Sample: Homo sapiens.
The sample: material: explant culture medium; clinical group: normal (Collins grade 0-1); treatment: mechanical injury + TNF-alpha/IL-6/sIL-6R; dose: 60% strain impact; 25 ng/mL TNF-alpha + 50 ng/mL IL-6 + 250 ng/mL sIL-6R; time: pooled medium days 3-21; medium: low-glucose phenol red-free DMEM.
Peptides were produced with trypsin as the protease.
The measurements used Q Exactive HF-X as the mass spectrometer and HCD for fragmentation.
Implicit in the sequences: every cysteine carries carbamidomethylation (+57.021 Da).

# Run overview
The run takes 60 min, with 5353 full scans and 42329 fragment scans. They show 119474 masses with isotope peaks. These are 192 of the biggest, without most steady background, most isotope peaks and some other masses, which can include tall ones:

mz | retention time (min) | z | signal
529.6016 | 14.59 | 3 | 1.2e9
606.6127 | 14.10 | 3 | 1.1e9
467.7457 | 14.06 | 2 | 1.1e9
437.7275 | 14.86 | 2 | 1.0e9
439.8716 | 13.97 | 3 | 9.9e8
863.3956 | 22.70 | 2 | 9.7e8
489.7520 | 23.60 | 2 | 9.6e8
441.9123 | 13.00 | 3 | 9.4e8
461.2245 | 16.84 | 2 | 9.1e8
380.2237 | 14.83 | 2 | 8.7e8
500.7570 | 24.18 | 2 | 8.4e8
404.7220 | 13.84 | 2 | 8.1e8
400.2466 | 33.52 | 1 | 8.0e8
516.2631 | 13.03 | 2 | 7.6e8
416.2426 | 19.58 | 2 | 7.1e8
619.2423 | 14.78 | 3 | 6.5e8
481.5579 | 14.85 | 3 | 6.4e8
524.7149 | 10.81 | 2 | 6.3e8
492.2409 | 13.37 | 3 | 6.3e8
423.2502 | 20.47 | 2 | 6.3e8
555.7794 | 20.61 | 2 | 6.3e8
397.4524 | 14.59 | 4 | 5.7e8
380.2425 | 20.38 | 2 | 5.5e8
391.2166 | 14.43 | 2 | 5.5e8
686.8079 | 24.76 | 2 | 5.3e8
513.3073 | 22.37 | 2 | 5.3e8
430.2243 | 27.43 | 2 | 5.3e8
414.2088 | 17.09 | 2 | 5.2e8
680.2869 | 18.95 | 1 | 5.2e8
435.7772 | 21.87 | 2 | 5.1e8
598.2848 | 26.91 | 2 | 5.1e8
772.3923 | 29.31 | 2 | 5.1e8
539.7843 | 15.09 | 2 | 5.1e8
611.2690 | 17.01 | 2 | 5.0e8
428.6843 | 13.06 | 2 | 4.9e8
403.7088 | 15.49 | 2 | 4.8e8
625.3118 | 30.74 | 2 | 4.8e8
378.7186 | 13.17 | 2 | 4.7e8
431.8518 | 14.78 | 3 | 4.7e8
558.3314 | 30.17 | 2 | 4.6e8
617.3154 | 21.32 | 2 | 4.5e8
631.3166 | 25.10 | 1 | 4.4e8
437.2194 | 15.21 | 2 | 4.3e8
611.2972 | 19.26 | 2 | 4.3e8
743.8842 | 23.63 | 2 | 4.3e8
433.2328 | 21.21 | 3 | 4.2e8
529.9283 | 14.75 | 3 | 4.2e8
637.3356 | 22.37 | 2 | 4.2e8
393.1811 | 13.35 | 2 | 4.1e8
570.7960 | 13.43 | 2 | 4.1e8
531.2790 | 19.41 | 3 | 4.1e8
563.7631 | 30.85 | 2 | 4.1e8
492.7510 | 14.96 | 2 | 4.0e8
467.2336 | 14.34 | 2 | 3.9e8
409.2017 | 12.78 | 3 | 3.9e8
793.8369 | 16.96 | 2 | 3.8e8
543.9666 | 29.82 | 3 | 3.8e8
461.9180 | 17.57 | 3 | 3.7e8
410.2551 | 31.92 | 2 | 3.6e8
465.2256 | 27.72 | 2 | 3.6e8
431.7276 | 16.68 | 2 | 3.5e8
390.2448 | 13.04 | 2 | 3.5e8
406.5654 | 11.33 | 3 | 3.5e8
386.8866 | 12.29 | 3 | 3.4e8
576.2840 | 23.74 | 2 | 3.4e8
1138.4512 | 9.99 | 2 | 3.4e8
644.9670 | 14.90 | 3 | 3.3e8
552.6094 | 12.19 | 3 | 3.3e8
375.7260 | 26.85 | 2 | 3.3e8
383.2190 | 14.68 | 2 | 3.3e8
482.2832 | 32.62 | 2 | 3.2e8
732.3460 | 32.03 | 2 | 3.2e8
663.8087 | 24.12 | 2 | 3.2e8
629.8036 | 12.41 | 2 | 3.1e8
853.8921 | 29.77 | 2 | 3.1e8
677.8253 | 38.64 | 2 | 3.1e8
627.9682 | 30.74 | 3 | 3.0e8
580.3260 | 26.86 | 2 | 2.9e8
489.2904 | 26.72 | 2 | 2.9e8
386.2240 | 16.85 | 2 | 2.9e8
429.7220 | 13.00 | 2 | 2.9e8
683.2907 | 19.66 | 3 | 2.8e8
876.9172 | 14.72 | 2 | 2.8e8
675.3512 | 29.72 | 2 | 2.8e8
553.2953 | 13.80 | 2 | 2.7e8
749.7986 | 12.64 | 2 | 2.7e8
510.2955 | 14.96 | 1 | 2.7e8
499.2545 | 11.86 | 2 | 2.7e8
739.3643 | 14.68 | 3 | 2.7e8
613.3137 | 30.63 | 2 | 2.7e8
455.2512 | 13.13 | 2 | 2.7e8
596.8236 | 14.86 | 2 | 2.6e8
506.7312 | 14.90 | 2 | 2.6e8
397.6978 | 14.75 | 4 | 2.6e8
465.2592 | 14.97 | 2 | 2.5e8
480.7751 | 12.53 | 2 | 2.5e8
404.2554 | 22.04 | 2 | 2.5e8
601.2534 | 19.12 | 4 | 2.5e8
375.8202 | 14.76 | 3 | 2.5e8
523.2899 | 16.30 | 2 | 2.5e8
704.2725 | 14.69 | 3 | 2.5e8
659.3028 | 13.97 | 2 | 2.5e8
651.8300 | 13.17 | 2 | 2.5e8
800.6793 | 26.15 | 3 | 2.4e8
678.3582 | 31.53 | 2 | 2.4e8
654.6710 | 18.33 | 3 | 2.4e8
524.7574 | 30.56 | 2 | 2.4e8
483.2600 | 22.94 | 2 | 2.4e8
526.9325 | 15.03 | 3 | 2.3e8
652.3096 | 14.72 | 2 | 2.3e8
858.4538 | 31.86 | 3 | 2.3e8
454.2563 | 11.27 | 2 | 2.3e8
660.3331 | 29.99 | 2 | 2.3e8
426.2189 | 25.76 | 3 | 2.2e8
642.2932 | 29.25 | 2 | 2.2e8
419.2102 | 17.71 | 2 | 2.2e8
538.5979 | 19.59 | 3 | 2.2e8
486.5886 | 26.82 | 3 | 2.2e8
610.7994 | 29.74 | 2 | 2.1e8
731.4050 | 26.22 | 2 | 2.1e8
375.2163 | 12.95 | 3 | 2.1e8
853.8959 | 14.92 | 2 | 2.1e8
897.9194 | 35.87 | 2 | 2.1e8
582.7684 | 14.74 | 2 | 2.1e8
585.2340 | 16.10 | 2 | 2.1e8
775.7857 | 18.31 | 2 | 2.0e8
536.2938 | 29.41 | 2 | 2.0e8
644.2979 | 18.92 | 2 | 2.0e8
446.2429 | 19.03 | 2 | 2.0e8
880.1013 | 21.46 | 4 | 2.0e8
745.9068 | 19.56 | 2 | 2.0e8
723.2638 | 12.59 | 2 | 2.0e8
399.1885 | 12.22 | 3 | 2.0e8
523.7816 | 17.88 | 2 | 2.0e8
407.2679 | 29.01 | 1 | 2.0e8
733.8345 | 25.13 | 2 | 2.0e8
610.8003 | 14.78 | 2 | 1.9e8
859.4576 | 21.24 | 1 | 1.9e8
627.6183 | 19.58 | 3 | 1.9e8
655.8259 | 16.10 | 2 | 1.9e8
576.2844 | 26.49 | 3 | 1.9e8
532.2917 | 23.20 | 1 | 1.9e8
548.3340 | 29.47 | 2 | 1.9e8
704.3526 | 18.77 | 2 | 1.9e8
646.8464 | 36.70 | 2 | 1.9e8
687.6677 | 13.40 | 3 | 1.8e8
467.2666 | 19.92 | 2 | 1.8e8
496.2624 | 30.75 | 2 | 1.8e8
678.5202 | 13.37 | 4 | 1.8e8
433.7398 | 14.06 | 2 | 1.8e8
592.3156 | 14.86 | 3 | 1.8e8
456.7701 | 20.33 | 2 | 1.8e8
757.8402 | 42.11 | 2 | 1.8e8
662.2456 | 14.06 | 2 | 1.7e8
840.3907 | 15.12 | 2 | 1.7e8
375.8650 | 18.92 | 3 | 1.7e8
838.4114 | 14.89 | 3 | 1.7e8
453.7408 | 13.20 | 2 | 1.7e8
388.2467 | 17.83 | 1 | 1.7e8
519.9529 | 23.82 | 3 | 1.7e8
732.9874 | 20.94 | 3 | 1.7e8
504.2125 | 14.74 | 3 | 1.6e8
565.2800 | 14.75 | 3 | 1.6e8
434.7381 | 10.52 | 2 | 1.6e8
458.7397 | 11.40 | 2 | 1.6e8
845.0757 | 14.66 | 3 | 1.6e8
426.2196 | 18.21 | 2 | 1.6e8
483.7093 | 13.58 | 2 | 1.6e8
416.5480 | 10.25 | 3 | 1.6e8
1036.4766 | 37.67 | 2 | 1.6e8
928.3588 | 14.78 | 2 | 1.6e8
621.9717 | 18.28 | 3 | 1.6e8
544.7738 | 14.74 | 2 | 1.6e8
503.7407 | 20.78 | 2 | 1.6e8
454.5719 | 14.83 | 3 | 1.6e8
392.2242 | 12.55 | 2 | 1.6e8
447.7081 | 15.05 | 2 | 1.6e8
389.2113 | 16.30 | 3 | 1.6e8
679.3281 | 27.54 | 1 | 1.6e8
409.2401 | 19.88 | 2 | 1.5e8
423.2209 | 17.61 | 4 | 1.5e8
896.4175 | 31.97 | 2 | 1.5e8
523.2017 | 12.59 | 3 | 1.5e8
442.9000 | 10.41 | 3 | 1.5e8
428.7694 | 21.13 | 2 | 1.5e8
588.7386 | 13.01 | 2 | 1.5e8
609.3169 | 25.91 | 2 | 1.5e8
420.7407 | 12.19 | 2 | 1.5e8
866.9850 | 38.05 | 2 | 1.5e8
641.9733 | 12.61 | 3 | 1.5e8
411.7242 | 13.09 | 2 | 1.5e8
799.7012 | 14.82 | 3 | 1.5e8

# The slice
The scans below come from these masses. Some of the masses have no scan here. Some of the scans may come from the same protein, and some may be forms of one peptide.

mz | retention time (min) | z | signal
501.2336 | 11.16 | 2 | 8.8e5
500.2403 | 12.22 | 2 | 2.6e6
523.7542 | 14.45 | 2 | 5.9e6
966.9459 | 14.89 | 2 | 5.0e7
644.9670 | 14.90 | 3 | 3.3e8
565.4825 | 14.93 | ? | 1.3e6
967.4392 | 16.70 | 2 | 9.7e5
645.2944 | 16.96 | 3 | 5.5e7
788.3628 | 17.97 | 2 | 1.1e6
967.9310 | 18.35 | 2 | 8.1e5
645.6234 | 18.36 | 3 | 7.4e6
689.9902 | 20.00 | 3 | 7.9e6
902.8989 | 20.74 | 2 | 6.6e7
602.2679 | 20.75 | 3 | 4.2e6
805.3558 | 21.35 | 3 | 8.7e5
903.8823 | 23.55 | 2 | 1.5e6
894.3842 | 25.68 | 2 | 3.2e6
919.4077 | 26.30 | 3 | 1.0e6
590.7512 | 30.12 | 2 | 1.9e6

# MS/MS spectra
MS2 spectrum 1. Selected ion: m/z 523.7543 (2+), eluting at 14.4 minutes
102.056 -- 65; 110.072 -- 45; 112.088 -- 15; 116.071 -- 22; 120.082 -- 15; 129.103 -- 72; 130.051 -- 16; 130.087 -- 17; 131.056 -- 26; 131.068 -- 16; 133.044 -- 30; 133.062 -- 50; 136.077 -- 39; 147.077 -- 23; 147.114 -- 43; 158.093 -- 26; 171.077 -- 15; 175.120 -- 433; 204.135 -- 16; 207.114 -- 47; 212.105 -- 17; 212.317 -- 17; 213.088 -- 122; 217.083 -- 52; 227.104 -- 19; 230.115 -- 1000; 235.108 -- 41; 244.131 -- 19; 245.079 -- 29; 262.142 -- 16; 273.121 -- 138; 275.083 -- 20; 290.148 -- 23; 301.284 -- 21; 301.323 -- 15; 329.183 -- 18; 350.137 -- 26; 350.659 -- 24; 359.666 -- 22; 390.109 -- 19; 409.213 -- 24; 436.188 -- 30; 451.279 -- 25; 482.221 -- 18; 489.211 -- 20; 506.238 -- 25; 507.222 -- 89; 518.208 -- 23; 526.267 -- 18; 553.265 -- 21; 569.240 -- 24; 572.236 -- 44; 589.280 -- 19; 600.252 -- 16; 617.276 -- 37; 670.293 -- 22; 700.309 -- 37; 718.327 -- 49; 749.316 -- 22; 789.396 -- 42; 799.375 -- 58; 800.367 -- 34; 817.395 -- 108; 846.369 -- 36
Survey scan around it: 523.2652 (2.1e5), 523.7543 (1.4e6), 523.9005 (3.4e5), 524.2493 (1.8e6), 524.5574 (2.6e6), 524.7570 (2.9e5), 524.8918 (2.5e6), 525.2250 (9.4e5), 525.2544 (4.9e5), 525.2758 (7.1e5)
Top hit: KDNCVTVPN
Confidence: very high
Fragment matches: 133.044 (immonium C(cam)) | 133.062 (y(1)) | 212.105 (y(2)-H2O) | 213.088 (y(2)-NH3) | 227.104 (b(2)-NH3) | 230.115 (y(2)) | 244.131 (b(2)) | 275.083 (NC internal) | 329.183 (y(3)) | 350.659 (b(6)-H2O++) | 359.666 (b(6)++) | 390.109 (DNC internal) | 518.208 (b(4)) | 589.280 (a(5)) | 600.252 (b(5)-NH3) | 617.276 (b(5)) | 700.309 (b(6)-H2O) | 718.327 (b(6)) | 789.396 (a(7)) | 799.375 (b(7)-H2O) | 800.367 (b(7)-NH3) | 817.395 (b(7))

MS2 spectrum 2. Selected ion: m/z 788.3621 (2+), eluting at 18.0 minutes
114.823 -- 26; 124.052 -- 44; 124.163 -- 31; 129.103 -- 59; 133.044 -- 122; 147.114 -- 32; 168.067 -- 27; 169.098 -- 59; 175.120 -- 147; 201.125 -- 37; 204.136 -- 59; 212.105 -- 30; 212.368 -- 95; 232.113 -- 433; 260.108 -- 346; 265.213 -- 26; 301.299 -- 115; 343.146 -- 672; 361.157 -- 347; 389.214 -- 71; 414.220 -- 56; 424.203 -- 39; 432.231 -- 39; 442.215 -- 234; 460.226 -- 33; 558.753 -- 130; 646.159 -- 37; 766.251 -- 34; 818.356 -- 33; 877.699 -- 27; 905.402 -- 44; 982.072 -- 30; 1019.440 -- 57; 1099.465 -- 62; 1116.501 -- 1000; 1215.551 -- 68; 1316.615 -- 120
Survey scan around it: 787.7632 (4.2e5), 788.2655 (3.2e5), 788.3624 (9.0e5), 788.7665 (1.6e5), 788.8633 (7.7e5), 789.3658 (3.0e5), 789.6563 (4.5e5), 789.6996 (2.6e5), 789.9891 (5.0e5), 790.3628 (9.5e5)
Top hit: CVTVPNSGQEDVDR
Confidence: very high
Fragment matches: 133.044 (a(1)) | 175.120 (y(1)) | 201.125 (VT internal) | 212.105 (PN internal) | 232.113 (a(2)) | 260.108 (b(2)) | 343.146 (b(3)-H2O) | 361.157 (b(3)) | 389.214 (y(3)) | 432.231 (a(4)) | 442.215 (b(4)-H2O) | 460.226 (b(4)) | 558.753 (y(10)++) | 905.402 (y(8)) | 1019.440 (y(9)) | 1099.465 (y(10)-NH3) | 1116.501 (y(10)) | 1215.551 (y(11)) | 1316.615 (y(12))

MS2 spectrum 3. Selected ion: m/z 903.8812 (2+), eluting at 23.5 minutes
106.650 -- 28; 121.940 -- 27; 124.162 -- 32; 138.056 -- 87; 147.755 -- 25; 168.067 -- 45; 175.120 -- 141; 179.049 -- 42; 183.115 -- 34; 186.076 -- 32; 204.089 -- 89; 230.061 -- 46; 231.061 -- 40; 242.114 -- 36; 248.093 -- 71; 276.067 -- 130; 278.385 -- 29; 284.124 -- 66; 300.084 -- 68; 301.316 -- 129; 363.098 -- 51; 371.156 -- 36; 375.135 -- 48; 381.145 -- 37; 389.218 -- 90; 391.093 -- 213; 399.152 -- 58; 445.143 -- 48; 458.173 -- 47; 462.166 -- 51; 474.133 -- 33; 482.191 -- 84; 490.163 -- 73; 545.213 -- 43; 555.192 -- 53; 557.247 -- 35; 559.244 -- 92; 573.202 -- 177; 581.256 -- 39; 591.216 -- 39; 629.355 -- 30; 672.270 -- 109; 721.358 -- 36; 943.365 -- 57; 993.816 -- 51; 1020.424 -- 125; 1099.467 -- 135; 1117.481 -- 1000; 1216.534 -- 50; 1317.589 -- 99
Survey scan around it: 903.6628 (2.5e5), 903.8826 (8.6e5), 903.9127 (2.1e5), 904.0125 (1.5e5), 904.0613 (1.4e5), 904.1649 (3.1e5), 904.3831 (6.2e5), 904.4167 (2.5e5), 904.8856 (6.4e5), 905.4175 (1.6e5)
Top hit: DN(deam)CVTVPN(deam)SGQEDVDR
Confidence: moderate
Not ruled out: DN(deam)CVTVPNSGQ(deam)EDVDR [very low]
The peaks do not settle the modification site.
Fragment matches (top candidate): 175.120 (y(1)) | 231.061 (b(2)) | 276.067 (N(deam)C internal) | 363.098 (a(3)) | 375.135 (N(deam)CV internal) | 389.218 (y(3)) | 391.093 (b(3)) | 462.166 (a(4)) | 490.163 (b(4)) | 559.244 (y(10)++) | 573.202 (b(5)-H2O) | 591.216 (b(5)) | 672.270 (b(6)-H2O) | 1020.424 (y(9)) | 1099.467 (y(10)-H2O) | 1117.481 (y(10)) | 1216.534 (y(11)) | 1317.589 (y(12))

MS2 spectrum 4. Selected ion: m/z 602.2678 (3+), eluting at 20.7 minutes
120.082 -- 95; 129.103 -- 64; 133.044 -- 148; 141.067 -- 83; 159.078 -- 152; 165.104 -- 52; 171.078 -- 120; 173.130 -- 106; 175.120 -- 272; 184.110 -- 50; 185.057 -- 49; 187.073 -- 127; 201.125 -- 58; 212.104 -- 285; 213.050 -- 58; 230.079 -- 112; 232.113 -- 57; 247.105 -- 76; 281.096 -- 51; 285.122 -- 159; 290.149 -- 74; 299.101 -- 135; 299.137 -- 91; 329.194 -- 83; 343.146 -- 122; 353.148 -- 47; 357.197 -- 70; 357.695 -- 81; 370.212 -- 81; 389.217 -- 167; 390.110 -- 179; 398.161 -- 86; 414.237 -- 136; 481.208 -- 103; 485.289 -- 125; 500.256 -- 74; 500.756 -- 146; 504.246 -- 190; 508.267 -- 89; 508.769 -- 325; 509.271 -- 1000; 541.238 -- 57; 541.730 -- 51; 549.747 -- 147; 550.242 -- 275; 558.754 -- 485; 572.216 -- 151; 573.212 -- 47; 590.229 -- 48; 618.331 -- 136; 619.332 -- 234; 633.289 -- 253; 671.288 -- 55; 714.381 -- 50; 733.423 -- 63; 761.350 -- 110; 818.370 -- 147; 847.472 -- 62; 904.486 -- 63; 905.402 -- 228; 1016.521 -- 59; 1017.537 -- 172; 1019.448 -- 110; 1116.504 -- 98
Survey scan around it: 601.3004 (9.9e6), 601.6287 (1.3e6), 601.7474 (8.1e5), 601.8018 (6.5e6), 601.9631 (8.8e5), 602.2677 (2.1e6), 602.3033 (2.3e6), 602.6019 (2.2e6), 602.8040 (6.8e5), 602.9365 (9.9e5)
Against scan 2, this peptide measures about 229.07 Da heavier. The peaks in common include that scan's y(1), y(3), y(8), y(9), y(10) and y(10)++. Shifted by that mass: scan 2's b(3) to 590.229 (b(5) here).
Top hit: DNCVTVPNSGQEDVDR
Confidence: very high
Fragment matches: 133.044 (immonium C(cam)) | 175.120 (y(1)) | 213.050 (b(2)-NH3) | 230.079 (b(2)) | 290.149 (y(2)) | 299.137 (PNS internal) | 389.217 (y(3)) | 390.110 (b(3)) | 504.246 (y(4)) | 549.747 (y(10)-H2O++) | 550.242 (y(10)-NH3++) | 558.754 (y(10)++) | 572.216 (b(5)-H2O) | 590.229 (b(5)) | 633.289 (y(5)) | 671.288 (b(6)-H2O) | 761.350 (y(6)) | 818.370 (y(7)) | 905.402 (y(8)) | 1019.448 (y(9)) | 1116.504 (y(10))

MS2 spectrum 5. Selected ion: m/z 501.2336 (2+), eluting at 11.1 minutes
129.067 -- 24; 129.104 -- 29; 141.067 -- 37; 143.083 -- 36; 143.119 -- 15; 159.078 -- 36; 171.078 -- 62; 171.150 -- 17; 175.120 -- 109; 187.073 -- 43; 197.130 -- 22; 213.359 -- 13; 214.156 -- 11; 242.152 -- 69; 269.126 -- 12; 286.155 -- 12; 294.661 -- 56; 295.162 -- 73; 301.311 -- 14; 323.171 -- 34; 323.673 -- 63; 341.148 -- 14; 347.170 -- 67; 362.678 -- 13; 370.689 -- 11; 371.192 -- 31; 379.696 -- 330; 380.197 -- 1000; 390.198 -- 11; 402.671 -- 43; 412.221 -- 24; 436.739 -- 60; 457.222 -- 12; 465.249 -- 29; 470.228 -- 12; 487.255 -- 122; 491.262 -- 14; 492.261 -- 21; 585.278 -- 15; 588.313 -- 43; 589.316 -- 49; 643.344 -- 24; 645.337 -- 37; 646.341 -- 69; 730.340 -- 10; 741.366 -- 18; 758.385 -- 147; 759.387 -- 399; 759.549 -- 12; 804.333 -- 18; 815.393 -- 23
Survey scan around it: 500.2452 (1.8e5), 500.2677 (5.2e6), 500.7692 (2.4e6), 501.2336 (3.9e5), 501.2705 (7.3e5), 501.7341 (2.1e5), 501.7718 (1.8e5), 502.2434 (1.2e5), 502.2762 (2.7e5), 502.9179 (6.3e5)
Top hit: ADGDGVPNEK
Confidence: moderate
Fragment matches: 129.104 (y(1)-H2O) | 159.078 (a(2)) | 187.073 (b(2)) | 370.689 (y(7)-H2O++) | 390.198 (y(3)) | 470.228 (y(4)-NH3) | 487.255 (y(4)) | 643.344 (y(6)) | 815.393 (y(8))

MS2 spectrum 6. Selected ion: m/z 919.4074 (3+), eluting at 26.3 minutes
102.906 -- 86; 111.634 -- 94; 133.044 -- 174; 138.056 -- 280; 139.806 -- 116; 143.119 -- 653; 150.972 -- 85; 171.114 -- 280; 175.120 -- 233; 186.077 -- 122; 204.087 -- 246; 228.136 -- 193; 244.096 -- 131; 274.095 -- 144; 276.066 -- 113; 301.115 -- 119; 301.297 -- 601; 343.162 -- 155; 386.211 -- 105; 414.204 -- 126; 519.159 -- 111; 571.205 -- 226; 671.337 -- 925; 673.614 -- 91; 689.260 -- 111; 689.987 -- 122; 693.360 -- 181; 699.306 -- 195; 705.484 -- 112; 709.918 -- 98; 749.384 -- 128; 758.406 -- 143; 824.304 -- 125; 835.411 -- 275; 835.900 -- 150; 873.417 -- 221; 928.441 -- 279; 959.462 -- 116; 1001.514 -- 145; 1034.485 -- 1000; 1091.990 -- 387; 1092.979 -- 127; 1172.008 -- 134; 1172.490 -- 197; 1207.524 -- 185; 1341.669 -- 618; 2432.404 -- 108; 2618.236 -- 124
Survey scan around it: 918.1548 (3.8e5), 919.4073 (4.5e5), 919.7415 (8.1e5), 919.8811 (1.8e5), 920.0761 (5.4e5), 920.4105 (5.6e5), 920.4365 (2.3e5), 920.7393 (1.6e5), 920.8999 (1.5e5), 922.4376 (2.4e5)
Top hit: GIGDACDPDADGDGVPNEKDNCPLVR
Confidence: very high
Fragment matches: 133.044 (immonium C(cam)) | 143.119 (a(2)) | 171.114 (b(2)) | 175.120 (y(1)) | 228.136 (b(3)) | 244.096 (NE internal) | 276.066 (CD internal) | 343.162 (b(4)) | 414.204 (b(5)) | 571.205 (PDADGD internal) | 671.337 (y(11)++) | 689.260 (b(7)) | 749.384 (y(13)++) | 758.406 (y(6)) | 835.411 (y(15)++) | 873.417 (y(7)) | 928.441 (y(17)++) | 1001.514 (y(8)) | 1034.485 (y(19)++) | 1091.990 (y(20)++) | 1172.008 (y(21)++) | 1207.524 (y(22)++) | 1341.669 (y(11))

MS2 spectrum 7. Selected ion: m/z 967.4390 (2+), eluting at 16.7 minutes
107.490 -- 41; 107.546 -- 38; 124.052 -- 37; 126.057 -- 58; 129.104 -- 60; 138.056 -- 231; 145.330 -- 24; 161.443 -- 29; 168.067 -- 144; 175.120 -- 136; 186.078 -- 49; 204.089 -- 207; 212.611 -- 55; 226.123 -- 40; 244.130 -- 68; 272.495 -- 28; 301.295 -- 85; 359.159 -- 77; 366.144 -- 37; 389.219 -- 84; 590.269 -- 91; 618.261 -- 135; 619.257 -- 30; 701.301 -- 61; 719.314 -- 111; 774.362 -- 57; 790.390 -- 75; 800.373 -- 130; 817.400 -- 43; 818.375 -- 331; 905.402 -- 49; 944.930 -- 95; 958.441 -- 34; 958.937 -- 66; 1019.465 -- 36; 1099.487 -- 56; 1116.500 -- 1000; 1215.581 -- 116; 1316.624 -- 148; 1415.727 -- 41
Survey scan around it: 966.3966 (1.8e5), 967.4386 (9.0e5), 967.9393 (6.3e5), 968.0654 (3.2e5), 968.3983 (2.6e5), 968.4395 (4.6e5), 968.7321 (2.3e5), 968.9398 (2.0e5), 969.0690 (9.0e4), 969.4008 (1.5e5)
Relative to scan 4, the neutral mass is about 129.08 Da heavier. Recurring here: that scan's y(1), y(3), y(8) and y(9). Moved by the same mass: that scan's b(2) to 359.159 (b(3) here), b(5) to 719.314 (b(6) here).
Top hit: KDN(deam)CVTVPNSGQEDVDR
Confidence: very high
Fragment matches: 175.120 (y(1)) | 226.123 (b(2)-H2O) | 244.130 (b(2)) | 359.159 (b(3)) | 389.219 (y(3)) | 590.269 (a(5)) | 618.261 (b(5)) | 701.301 (b(6)-H2O) | 719.314 (b(6)) | 800.373 (b(7)-H2O) | 818.375 (b(7)) | 905.402 (y(8)) | 958.441 (p-H2O++) | 958.937 (p-NH3++) | 1019.465 (y(9)) | 1099.487 (b(10)-NH3) | 1116.500 (b(10)) | 1215.581 (y(11)) | 1316.624 (y(12))

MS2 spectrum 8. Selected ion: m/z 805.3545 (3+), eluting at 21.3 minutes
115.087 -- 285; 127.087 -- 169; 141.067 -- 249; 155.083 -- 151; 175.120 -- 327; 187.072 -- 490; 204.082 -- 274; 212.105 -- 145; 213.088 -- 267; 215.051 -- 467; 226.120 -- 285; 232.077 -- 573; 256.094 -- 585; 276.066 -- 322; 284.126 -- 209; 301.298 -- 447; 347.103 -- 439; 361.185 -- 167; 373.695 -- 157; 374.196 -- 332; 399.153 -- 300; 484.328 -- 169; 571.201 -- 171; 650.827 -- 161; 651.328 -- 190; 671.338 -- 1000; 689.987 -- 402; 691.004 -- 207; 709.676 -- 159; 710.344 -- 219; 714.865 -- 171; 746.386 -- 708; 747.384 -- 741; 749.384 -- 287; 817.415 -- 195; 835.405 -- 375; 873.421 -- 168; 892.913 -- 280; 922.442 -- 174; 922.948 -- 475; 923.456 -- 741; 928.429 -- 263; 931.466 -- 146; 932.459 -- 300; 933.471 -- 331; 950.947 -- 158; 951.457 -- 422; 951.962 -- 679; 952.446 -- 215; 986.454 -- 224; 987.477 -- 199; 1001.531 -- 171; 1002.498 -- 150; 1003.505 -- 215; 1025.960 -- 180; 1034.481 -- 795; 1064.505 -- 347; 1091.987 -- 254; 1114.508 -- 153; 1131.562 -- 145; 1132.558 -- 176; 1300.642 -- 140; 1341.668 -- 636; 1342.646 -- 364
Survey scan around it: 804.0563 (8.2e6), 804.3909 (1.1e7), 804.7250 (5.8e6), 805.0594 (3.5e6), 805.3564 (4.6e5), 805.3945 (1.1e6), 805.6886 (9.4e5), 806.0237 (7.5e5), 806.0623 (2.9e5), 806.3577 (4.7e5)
Compared with scan 6, the neutral mass is about 342.16 Da lighter. Shared peaks include that scan's y(8), y(11), y(11)++, y(13)++, y(15)++, y(17)++, y(19)++ and y(20)++. Moved by the same mass: scan 6's b(7) to 347.103 (b(3) here).
Top hit: ACDPDADGDGVPNEKDNCPLVR
Confidence: very high
Fragment matches: 175.120 (y(1)) | 204.082 (a(2)) | 232.077 (b(2)) | 284.126 (PDA internal) | 347.103 (b(3)) | 399.153 (DPDA internal) | 484.328 (y(4)) | 571.201 (PDADGD internal) | 671.338 (y(11)++) | 689.987 (y(19)+++) | 749.384 (y(13)++) | 835.405 (y(15)++) | 873.421 (y(7)) | 892.913 (y(16)++) | 928.429 (y(17)++) | 1001.531 (y(8)) | 1025.960 (y(19)-NH3++) | 1034.481 (y(19)++) | 1091.987 (y(20)++) | 1341.668 (y(11))

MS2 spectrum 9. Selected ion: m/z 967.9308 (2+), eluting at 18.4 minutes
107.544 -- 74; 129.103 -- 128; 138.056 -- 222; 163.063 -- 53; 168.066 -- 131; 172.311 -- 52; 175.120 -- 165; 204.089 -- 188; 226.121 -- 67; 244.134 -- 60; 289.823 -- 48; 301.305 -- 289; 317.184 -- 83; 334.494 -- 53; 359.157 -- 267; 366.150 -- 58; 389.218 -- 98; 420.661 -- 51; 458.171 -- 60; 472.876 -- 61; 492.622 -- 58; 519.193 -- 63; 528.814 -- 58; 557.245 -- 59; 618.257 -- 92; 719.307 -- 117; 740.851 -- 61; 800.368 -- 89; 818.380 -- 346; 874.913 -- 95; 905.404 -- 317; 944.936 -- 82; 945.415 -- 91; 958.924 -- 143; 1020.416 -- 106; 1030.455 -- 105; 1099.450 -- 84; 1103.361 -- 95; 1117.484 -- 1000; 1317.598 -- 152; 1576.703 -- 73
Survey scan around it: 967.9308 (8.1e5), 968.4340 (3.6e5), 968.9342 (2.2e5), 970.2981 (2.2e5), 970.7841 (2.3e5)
Relative to scan 7, the neutral mass is about 0.98 Da heavier. Shared peaks include that scan's b(2), b(3), b(5), b(6), b(7), y(1), y(3) and y(8). Shifted by that mass: that scan's b(10) to 1117.484, y(12) to 1317.598.
Top hit: KDN(deam)CVTVPN(deam)SGQEDVDR
Confidence: high
Not ruled out: KDN(deam)CVTVPNSGQ(deam)EDVDR [very low]
The peaks do not settle the modification site.
Fragment matches (top candidate): 175.120 (y(1)) | 226.121 (b(2)-H2O) | 244.134 (b(2)) | 359.157 (b(3)) | 389.218 (y(3)) | 519.193 (b(4)) | 618.257 (b(5)) | 719.307 (b(6)) | 800.368 (b(7)-H2O) | 818.380 (b(7)) | 905.404 (y(8)) | 958.924 (p-H2O++) | 1020.416 (y(9)) | 1030.455 (b(9)) | 1099.450 (y(10)-H2O) | 1117.484 (b(10)) | 1317.598 (y(12)) | 1576.703 (y(14))

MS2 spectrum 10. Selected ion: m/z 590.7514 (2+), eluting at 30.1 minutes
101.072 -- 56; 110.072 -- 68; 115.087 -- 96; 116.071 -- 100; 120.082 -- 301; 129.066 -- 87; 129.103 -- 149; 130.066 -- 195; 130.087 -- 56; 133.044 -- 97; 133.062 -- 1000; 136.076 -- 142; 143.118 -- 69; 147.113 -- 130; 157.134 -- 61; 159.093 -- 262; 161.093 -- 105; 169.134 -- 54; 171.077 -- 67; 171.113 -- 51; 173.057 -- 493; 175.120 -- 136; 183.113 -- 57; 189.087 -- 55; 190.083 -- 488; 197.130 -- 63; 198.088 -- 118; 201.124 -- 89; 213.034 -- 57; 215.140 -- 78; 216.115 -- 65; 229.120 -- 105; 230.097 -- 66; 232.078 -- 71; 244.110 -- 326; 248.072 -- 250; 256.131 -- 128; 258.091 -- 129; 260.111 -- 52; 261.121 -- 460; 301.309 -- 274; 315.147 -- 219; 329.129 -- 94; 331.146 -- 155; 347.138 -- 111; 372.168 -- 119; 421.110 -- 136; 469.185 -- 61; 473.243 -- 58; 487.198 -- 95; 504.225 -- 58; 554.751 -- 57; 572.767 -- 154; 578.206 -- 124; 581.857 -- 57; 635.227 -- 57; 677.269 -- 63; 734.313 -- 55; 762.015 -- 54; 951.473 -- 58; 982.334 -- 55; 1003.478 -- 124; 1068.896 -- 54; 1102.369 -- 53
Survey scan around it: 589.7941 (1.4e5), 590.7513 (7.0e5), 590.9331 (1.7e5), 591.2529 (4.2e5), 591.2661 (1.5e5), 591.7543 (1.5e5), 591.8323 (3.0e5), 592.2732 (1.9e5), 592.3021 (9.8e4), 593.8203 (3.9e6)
Top hit: SCVCAVGWAGN
Confidence: very high
Fragment matches: 133.044 (immonium C(cam)) | 133.062 (y(1)) | 159.093 (immonium W) | 173.057 (y(2)-NH3) | 190.083 (y(2)) | 248.072 (b(2)) | 261.121 (y(3)) | 315.147 (GWA internal) | 329.129 (b(3)-H2O) | 331.146 (VCA internal) | 347.138 (b(3)) | 372.168 (GWAG internal) | 487.198 (y(5)-NH3) | 504.225 (y(5)) | 578.206 (b(5)) | 677.269 (b(6)) | 734.313 (b(7))

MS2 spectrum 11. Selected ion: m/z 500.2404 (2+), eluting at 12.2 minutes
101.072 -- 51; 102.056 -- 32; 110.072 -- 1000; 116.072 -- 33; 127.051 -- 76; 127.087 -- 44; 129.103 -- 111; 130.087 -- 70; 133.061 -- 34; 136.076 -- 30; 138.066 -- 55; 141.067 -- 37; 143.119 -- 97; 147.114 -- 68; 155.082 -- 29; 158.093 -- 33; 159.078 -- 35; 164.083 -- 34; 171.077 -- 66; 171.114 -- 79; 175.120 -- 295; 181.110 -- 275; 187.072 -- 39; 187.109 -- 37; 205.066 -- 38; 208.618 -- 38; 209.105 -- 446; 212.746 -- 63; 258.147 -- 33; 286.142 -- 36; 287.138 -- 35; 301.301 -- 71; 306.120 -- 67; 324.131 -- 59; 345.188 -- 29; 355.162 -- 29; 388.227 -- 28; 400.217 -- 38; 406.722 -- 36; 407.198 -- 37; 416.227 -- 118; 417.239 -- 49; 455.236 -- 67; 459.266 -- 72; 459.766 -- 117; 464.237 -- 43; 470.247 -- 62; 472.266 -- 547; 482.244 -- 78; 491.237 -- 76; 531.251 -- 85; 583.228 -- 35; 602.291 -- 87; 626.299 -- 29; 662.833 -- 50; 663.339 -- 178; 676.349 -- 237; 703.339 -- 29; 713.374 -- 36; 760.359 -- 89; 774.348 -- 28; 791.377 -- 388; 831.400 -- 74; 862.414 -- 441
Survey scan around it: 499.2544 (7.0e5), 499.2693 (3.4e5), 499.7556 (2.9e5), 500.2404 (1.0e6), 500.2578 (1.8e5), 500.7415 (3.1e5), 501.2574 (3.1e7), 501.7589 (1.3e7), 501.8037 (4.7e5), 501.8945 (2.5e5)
Top hit: HADCVLER
Confidence: very high
Fragment matches: 102.056 (immonium E) | 110.072 (immonium H) | 158.093 (y(1)-NH3) | 159.078 (AD-CO internal) | 175.120 (y(1)) | 181.110 (a(2)) | 187.072 (AD internal) | 209.105 (b(2)) | 287.138 (y(2)-NH3) | 306.120 (b(3)-H2O) | 324.131 (b(3)) | 400.217 (y(3)-NH3) | 491.237 (p-H2O++) | 583.228 (b(5)) | 676.349 (y(5)) | 774.348 (y(6)-NH3) | 791.377 (y(6)) | 862.414 (y(7))

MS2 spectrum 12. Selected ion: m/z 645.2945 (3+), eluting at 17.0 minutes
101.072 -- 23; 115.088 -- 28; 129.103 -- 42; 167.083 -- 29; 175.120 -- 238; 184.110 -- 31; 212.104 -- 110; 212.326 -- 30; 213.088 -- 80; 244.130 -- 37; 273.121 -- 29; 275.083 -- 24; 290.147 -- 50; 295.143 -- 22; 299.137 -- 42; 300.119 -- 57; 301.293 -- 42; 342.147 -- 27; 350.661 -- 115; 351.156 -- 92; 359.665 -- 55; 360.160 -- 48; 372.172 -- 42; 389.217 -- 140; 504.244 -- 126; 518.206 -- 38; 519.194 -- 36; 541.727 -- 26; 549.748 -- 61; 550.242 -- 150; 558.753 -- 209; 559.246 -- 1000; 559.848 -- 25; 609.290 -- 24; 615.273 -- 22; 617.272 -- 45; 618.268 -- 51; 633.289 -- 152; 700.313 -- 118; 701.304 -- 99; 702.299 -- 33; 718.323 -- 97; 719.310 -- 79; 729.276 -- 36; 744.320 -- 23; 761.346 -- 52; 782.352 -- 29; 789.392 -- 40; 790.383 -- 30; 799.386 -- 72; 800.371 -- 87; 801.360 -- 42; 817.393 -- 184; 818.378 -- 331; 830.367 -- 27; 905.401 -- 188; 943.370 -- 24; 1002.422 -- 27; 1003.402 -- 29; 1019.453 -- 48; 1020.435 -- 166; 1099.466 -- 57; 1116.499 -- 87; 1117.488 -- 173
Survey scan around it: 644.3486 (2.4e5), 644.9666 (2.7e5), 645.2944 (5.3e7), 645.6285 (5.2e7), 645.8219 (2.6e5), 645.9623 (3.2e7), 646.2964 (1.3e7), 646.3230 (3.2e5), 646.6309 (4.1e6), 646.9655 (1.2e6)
The same neutral mass as scan 7, in a different charge state and at about the same time. A modification may sit on another residue here, which would move the fragments between the two sites. Recurring here: that scan's b(2), b(10), y(1), y(3) and y(8).
Top hit: KDNCVTVPN(deam)SGQEDVDR
Confidence: very high
Fragment matches: 101.072 (immonium Q) | 175.120 (y(1)) | 213.088 (PN(deam) internal) | 244.130 (b(2)) | 273.121 (y(2)-NH3) | 275.083 (NC internal) | 290.147 (y(2)) | 300.119 (PN(deam)S internal) | 350.661 (b(6)-H2O++) | 351.156 (b(6)-NH3++) | 359.665 (b(6)++) | 372.172 (y(6)-H2O++) | 389.217 (y(3)) | 504.244 (y(4)) | 518.206 (b(4)) | 549.748 (b(10)-H2O++) | 550.242 (b(10)-NH3++) | 558.753 (b(10)++) | 559.246 (y(10)++) | 615.273 (y(5)-H2O) | 617.272 (b(5)) | 633.289 (y(5)) | 700.313 (b(6)-H2O) | 701.304 (b(6)-NH3) | 718.323 (b(6)) | 744.320 (y(6)-NH3) | 761.346 (y(6)) | 789.392 (a(7)) | 799.386 (b(7)-H2O) | 800.371 (b(7)-NH3) | 817.393 (b(7)) | 818.378 (y(7)) | 905.401 (y(8)) | 1002.422 (y(9)-H2O) | 1003.402 (y(9)-NH3) | 1020.435 (y(9)) | 1116.499 (b(10)) | 1117.488 (y(10))

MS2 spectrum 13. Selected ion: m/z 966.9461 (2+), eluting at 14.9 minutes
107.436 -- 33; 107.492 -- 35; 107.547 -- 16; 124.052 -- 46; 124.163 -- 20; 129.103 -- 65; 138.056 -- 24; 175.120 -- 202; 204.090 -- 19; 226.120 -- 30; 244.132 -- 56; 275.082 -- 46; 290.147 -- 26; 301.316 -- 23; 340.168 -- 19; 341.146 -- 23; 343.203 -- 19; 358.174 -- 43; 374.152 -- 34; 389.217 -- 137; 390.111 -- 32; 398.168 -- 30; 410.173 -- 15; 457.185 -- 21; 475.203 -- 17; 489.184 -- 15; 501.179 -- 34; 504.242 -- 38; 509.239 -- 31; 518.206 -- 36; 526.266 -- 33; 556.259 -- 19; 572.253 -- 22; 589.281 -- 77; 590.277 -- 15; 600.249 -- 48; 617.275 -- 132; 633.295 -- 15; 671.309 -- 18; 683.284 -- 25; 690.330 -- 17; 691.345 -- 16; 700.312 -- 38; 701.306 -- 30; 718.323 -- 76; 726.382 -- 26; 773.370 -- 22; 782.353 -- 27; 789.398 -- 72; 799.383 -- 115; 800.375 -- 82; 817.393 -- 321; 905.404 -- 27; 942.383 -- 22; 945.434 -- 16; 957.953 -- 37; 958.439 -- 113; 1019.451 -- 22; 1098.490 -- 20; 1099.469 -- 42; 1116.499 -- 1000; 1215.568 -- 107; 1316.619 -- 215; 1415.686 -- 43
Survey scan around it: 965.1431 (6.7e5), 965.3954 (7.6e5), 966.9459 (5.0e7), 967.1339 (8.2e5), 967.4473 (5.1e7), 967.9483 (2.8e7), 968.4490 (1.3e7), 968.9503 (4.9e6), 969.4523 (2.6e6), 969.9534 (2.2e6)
Relative to scan 12, this peptide measures about 0.98 Da lighter. The peaks in common include scan 12's b(5), b(6), b(7), y(1), y(2), y(3), y(4) and y(8). Shifted by that mass: scan 12's y(9) to 1019.451, y(10) to 1116.499.
Top hit: KDNCVTVPNSGQEDVDR
Confidence: very high
Fragment matches: 175.120 (y(1)) | 226.120 (b(2)-H2O) | 244.132 (b(2)) | 275.082 (NC internal) | 290.147 (y(2)) | 341.146 (b(3)-NH3) | 358.174 (b(3)) | 374.152 (NCV internal) | 389.217 (y(3)) | 390.111 (DNC internal) | 475.203 (NCVT internal) | 501.179 (b(4)-NH3) | 504.242 (y(4)) | 518.206 (b(4)) | 589.281 (a(5)) | 600.249 (b(5)-NH3) | 617.275 (b(5)) | 690.330 (a(6)) | 700.312 (b(6)-H2O) | 718.323 (b(6)) | 789.398 (a(7)) | 799.383 (b(7)-H2O) | 817.393 (b(7)) | 905.404 (y(8)) | 958.439 (p-NH3++) | 1019.451 (y(9)) | 1098.490 (b(10)-NH3) | 1099.469 (y(10)-NH3) | 1116.499 (y(10)) | 1215.568 (y(11)) | 1316.619 (y(12)) | 1415.686 (y(13))

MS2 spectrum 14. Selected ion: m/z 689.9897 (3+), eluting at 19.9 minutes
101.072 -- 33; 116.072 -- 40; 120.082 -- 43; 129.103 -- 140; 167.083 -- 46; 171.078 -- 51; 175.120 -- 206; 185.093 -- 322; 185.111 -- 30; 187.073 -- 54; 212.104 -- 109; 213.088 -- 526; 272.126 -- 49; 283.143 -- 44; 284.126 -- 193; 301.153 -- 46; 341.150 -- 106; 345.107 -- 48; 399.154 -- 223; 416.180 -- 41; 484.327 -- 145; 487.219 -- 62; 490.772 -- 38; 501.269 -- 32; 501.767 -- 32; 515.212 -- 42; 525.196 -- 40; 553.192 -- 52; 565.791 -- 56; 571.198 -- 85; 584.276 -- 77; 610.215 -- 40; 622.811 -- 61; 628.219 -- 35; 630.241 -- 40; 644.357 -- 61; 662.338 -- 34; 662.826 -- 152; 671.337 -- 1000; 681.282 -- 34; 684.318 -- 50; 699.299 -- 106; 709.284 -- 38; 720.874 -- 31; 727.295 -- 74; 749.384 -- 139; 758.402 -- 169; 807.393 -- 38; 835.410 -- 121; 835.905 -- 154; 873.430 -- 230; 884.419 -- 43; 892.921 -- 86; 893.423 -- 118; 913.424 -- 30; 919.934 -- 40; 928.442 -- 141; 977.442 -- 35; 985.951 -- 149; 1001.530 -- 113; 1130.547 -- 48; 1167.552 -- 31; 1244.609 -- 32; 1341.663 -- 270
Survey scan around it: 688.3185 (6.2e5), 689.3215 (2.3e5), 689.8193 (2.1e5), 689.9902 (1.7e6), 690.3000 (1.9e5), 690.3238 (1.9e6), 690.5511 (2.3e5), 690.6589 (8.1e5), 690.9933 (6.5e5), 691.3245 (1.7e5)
Compared with scan 8, the neutral mass is about 346.09 Da lighter. Recurring here: scan 8's y(7), y(8), y(11), y(11)++, y(13)++, y(15)++, y(16)++ and y(17)++.
Top hit: PDADGDGVPNEKDNCPLVR
Confidence: very high
Fragment matches: 175.120 (y(1)) | 185.093 (a(2)) | 187.073 (DA internal) | 212.104 (PN internal) | 213.088 (b(2)) | 272.126 (DGV internal) | 284.126 (b(3)) | 341.150 (PNE internal) | 345.107 (DGDG internal) | 399.154 (b(4)) | 484.327 (y(4)) | 487.219 (NEKD internal) | 501.269 (y(8)++) | 501.767 (y(8)++ isotope) | 553.192 (b(6)-H2O) | 565.791 (y(9)++) | 571.198 (b(6)) | 584.276 (PNEKD internal) | 610.215 (b(7)-H2O) | 622.811 (y(10)++) | 628.219 (b(7)) | 644.357 (y(5)) | 662.338 (y(11)-H2O++) | 662.826 (y(11)-NH3++) | 671.337 (y(11)++) | 684.318 (p-NH3+++) | 699.299 (a(8)) | 709.284 (b(8)-H2O) | 720.874 (y(12)++) | 727.295 (b(8)) | 749.384 (y(13)++) | 758.402 (y(6)) | 835.410 (y(15)++) | 835.905 (y(15)++ isotope) | 873.430 (y(7)) | 884.419 (y(16)-NH3++) | 892.921 (y(16)++) | 893.423 (y(16)++ isotope) | 919.934 (y(17)-NH3++) | 928.442 (y(17)++) | 977.442 (y(18)-NH3++) | 985.951 (y(18)++) | 1001.530 (y(8)) | 1244.609 (y(10)) | 1341.663 (y(11))

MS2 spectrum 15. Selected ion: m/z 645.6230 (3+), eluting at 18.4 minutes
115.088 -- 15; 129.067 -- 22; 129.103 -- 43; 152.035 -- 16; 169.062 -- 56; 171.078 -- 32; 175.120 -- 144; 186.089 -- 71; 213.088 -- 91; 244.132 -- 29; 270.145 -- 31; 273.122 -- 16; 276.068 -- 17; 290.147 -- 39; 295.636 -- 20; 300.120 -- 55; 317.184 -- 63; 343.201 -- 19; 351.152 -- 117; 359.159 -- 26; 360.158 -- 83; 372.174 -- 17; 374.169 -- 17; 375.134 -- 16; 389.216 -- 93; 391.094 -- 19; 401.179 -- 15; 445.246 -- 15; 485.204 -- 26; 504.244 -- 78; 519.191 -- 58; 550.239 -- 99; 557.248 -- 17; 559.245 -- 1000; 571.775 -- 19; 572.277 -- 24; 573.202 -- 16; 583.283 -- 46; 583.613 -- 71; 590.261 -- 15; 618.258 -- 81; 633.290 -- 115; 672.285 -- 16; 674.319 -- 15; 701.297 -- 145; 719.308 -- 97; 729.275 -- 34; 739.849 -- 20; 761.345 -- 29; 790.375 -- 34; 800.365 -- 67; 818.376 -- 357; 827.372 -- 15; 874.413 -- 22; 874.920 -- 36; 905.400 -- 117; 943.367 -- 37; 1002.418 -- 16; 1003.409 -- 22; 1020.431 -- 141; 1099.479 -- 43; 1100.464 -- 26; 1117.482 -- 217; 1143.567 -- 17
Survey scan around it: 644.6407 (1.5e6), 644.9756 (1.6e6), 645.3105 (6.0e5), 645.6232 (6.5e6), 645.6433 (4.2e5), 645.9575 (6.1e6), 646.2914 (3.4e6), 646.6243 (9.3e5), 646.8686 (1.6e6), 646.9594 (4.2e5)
The same neutral mass as scan 9, at another charge and at about the same time. Recurring here: scan 9's b(5), b(6), b(7), b(10), y(1), y(3), y(8) and y(9).
Top hit: KDN(deam)CVTVPN(deam)SGQEDVDR
Confidence: moderate
Not ruled out: KDN(deam)CVTVPNSGQ(deam)EDVDR [very low]
The peaks do not settle the modification site.
Fragment matches (top candidate): 171.078 (b(3)-H2O++) | 175.120 (y(1)) | 186.089 (GQ internal) | 213.088 (PN(deam) internal) | 244.132 (b(2)) | 273.122 (y(2)-NH3) | 276.068 (N(deam)C internal) | 290.147 (y(2)) | 300.120 (PN(deam)S internal) | 351.152 (b(6)-H2O++) | 359.159 (b(3)) | 360.158 (b(6)++) | 372.174 (y(6)-H2O++) | 375.134 (N(deam)CV internal) | 389.216 (y(3)) | 391.094 (DN(deam)C internal) | 401.179 (b(7)-NH3++) | 485.204 (PN(deam)SGQ internal) | 504.244 (y(4)) | 519.191 (b(4)) | 550.239 (b(10)-H2O++) | 559.245 (b(10)++) | 590.261 (a(5)) | 618.258 (b(5)) | 633.290 (y(5)) | 701.297 (b(6)-H2O) | 719.308 (b(6)) | 761.345 (y(6)) | 790.375 (a(7)) | 800.365 (b(7)-H2O) | 818.376 (b(7)) | 905.400 (y(8)) | 1002.418 (y(9)-H2O) | 1003.409 (y(9)-NH3) | 1020.431 (y(9)) | 1099.479 (b(10)-H2O) | 1100.464 (b(10)-NH3) | 1117.482 (b(10))

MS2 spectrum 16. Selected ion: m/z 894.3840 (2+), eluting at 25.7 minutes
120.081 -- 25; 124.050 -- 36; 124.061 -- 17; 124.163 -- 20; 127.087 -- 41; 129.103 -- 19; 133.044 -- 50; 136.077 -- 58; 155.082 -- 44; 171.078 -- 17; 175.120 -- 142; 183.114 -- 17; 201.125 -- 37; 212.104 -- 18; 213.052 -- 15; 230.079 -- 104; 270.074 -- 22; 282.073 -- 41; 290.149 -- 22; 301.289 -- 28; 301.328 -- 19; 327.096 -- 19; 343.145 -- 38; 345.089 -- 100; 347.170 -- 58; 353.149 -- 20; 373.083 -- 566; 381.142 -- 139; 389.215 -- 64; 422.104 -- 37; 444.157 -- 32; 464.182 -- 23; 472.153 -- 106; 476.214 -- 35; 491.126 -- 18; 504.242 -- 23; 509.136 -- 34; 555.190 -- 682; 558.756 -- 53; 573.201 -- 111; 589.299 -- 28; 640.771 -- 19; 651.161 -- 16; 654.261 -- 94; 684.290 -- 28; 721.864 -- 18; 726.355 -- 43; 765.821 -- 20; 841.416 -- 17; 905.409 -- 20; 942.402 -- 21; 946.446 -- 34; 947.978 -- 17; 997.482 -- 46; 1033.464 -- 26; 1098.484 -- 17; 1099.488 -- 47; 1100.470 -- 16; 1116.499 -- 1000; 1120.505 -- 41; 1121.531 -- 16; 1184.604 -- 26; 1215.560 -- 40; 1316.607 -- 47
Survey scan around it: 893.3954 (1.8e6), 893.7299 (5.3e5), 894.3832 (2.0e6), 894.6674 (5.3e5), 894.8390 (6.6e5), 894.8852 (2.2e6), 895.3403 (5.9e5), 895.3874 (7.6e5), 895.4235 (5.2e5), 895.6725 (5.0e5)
Relative to scan 4, this peptide measures about 17.03 Da lighter. Recurring here: that scan's y(1), y(2), y(3), y(4), y(8), y(10) and y(10)++. Shifted by that mass: that scan's b(2) to 213.052, b(3) to 373.083, b(5) to 573.201.
Top hit: DN(-nh3)CVTVPNSGQEDVDR
Confidence: moderate
Fragment matches: 133.044 (immonium C(cam)) | 175.120 (y(1)) | 183.114 (VT-H2O internal) | 201.125 (VT internal) | 212.104 (PN internal) | 213.052 (b(2)) | 290.149 (y(2)) | 345.089 (a(3)) | 373.083 (b(3)) | 389.215 (y(3)) | 444.157 (a(4)) | 472.153 (b(4)) | 504.242 (y(4)) | 555.190 (b(5)-H2O) | 558.756 (y(10)++) | 573.201 (b(5)) | 654.261 (b(6)-H2O) | 905.409 (y(8)) | 1098.484 (y(10)-H2O) | 1099.488 (y(10)-NH3) | 1116.499 (y(10)) | 1215.560 (y(11)) | 1316.607 (y(12))

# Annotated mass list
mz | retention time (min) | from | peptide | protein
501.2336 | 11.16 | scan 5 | ADGDGVPNEK (uncertain) | COMP, if the peptide is right
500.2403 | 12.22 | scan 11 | HADCVLER | COMP
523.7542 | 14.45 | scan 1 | KDNCVTVPN | COMP
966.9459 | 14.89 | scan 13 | KDNCVTVPNSGQEDVDR | COMP
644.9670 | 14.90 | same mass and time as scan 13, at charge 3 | KDNCVTVPNSGQEDVDR | COMP
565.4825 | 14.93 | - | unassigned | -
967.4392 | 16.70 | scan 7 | KDN(deam)CVTVPNSGQEDVDR | COMP
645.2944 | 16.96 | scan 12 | KDNCVTVPN(deam)SGQEDVDR | COMP
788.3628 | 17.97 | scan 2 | CVTVPNSGQEDVDR | COMP
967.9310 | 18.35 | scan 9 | KDN(deam)CVTVPN(deam)SGQEDVDR (site uncertain) | COMP
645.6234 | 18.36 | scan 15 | KDN(deam)CVTVPN(deam)SGQEDVDR (site uncertain) | COMP
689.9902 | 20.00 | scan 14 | PDADGDGVPNEKDNCPLVR | COMP
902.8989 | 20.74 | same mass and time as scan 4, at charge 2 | DNCVTVPNSGQEDVDR | COMP
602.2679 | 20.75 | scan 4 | DNCVTVPNSGQEDVDR | COMP
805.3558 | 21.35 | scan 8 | ACDPDADGDGVPNEKDNCPLVR | COMP
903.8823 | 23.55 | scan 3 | DN(deam)CVTVPN(deam)SGQEDVDR (site uncertain) | COMP
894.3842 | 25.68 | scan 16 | DN(-nh3)CVTVPNSGQEDVDR (uncertain) | COMP, if the peptide is right
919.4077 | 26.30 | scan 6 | GIGDACDPDADGDGVPNEKDNCPLVR | COMP
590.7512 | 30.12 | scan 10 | SCVCAVGWAGN | COMP

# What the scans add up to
- Scans 1, 2, 3, 4, 6, 7, 8, 9, 10, 11, 12, 13, 14 and 15: 9 peptides of Cartilage oligomeric matrix protein (COMP, P49747). These scans cover residues 240-247, 252-262, 289-305 and 307-332 of its 757 residues. Scans 5 and 16 may belong here too.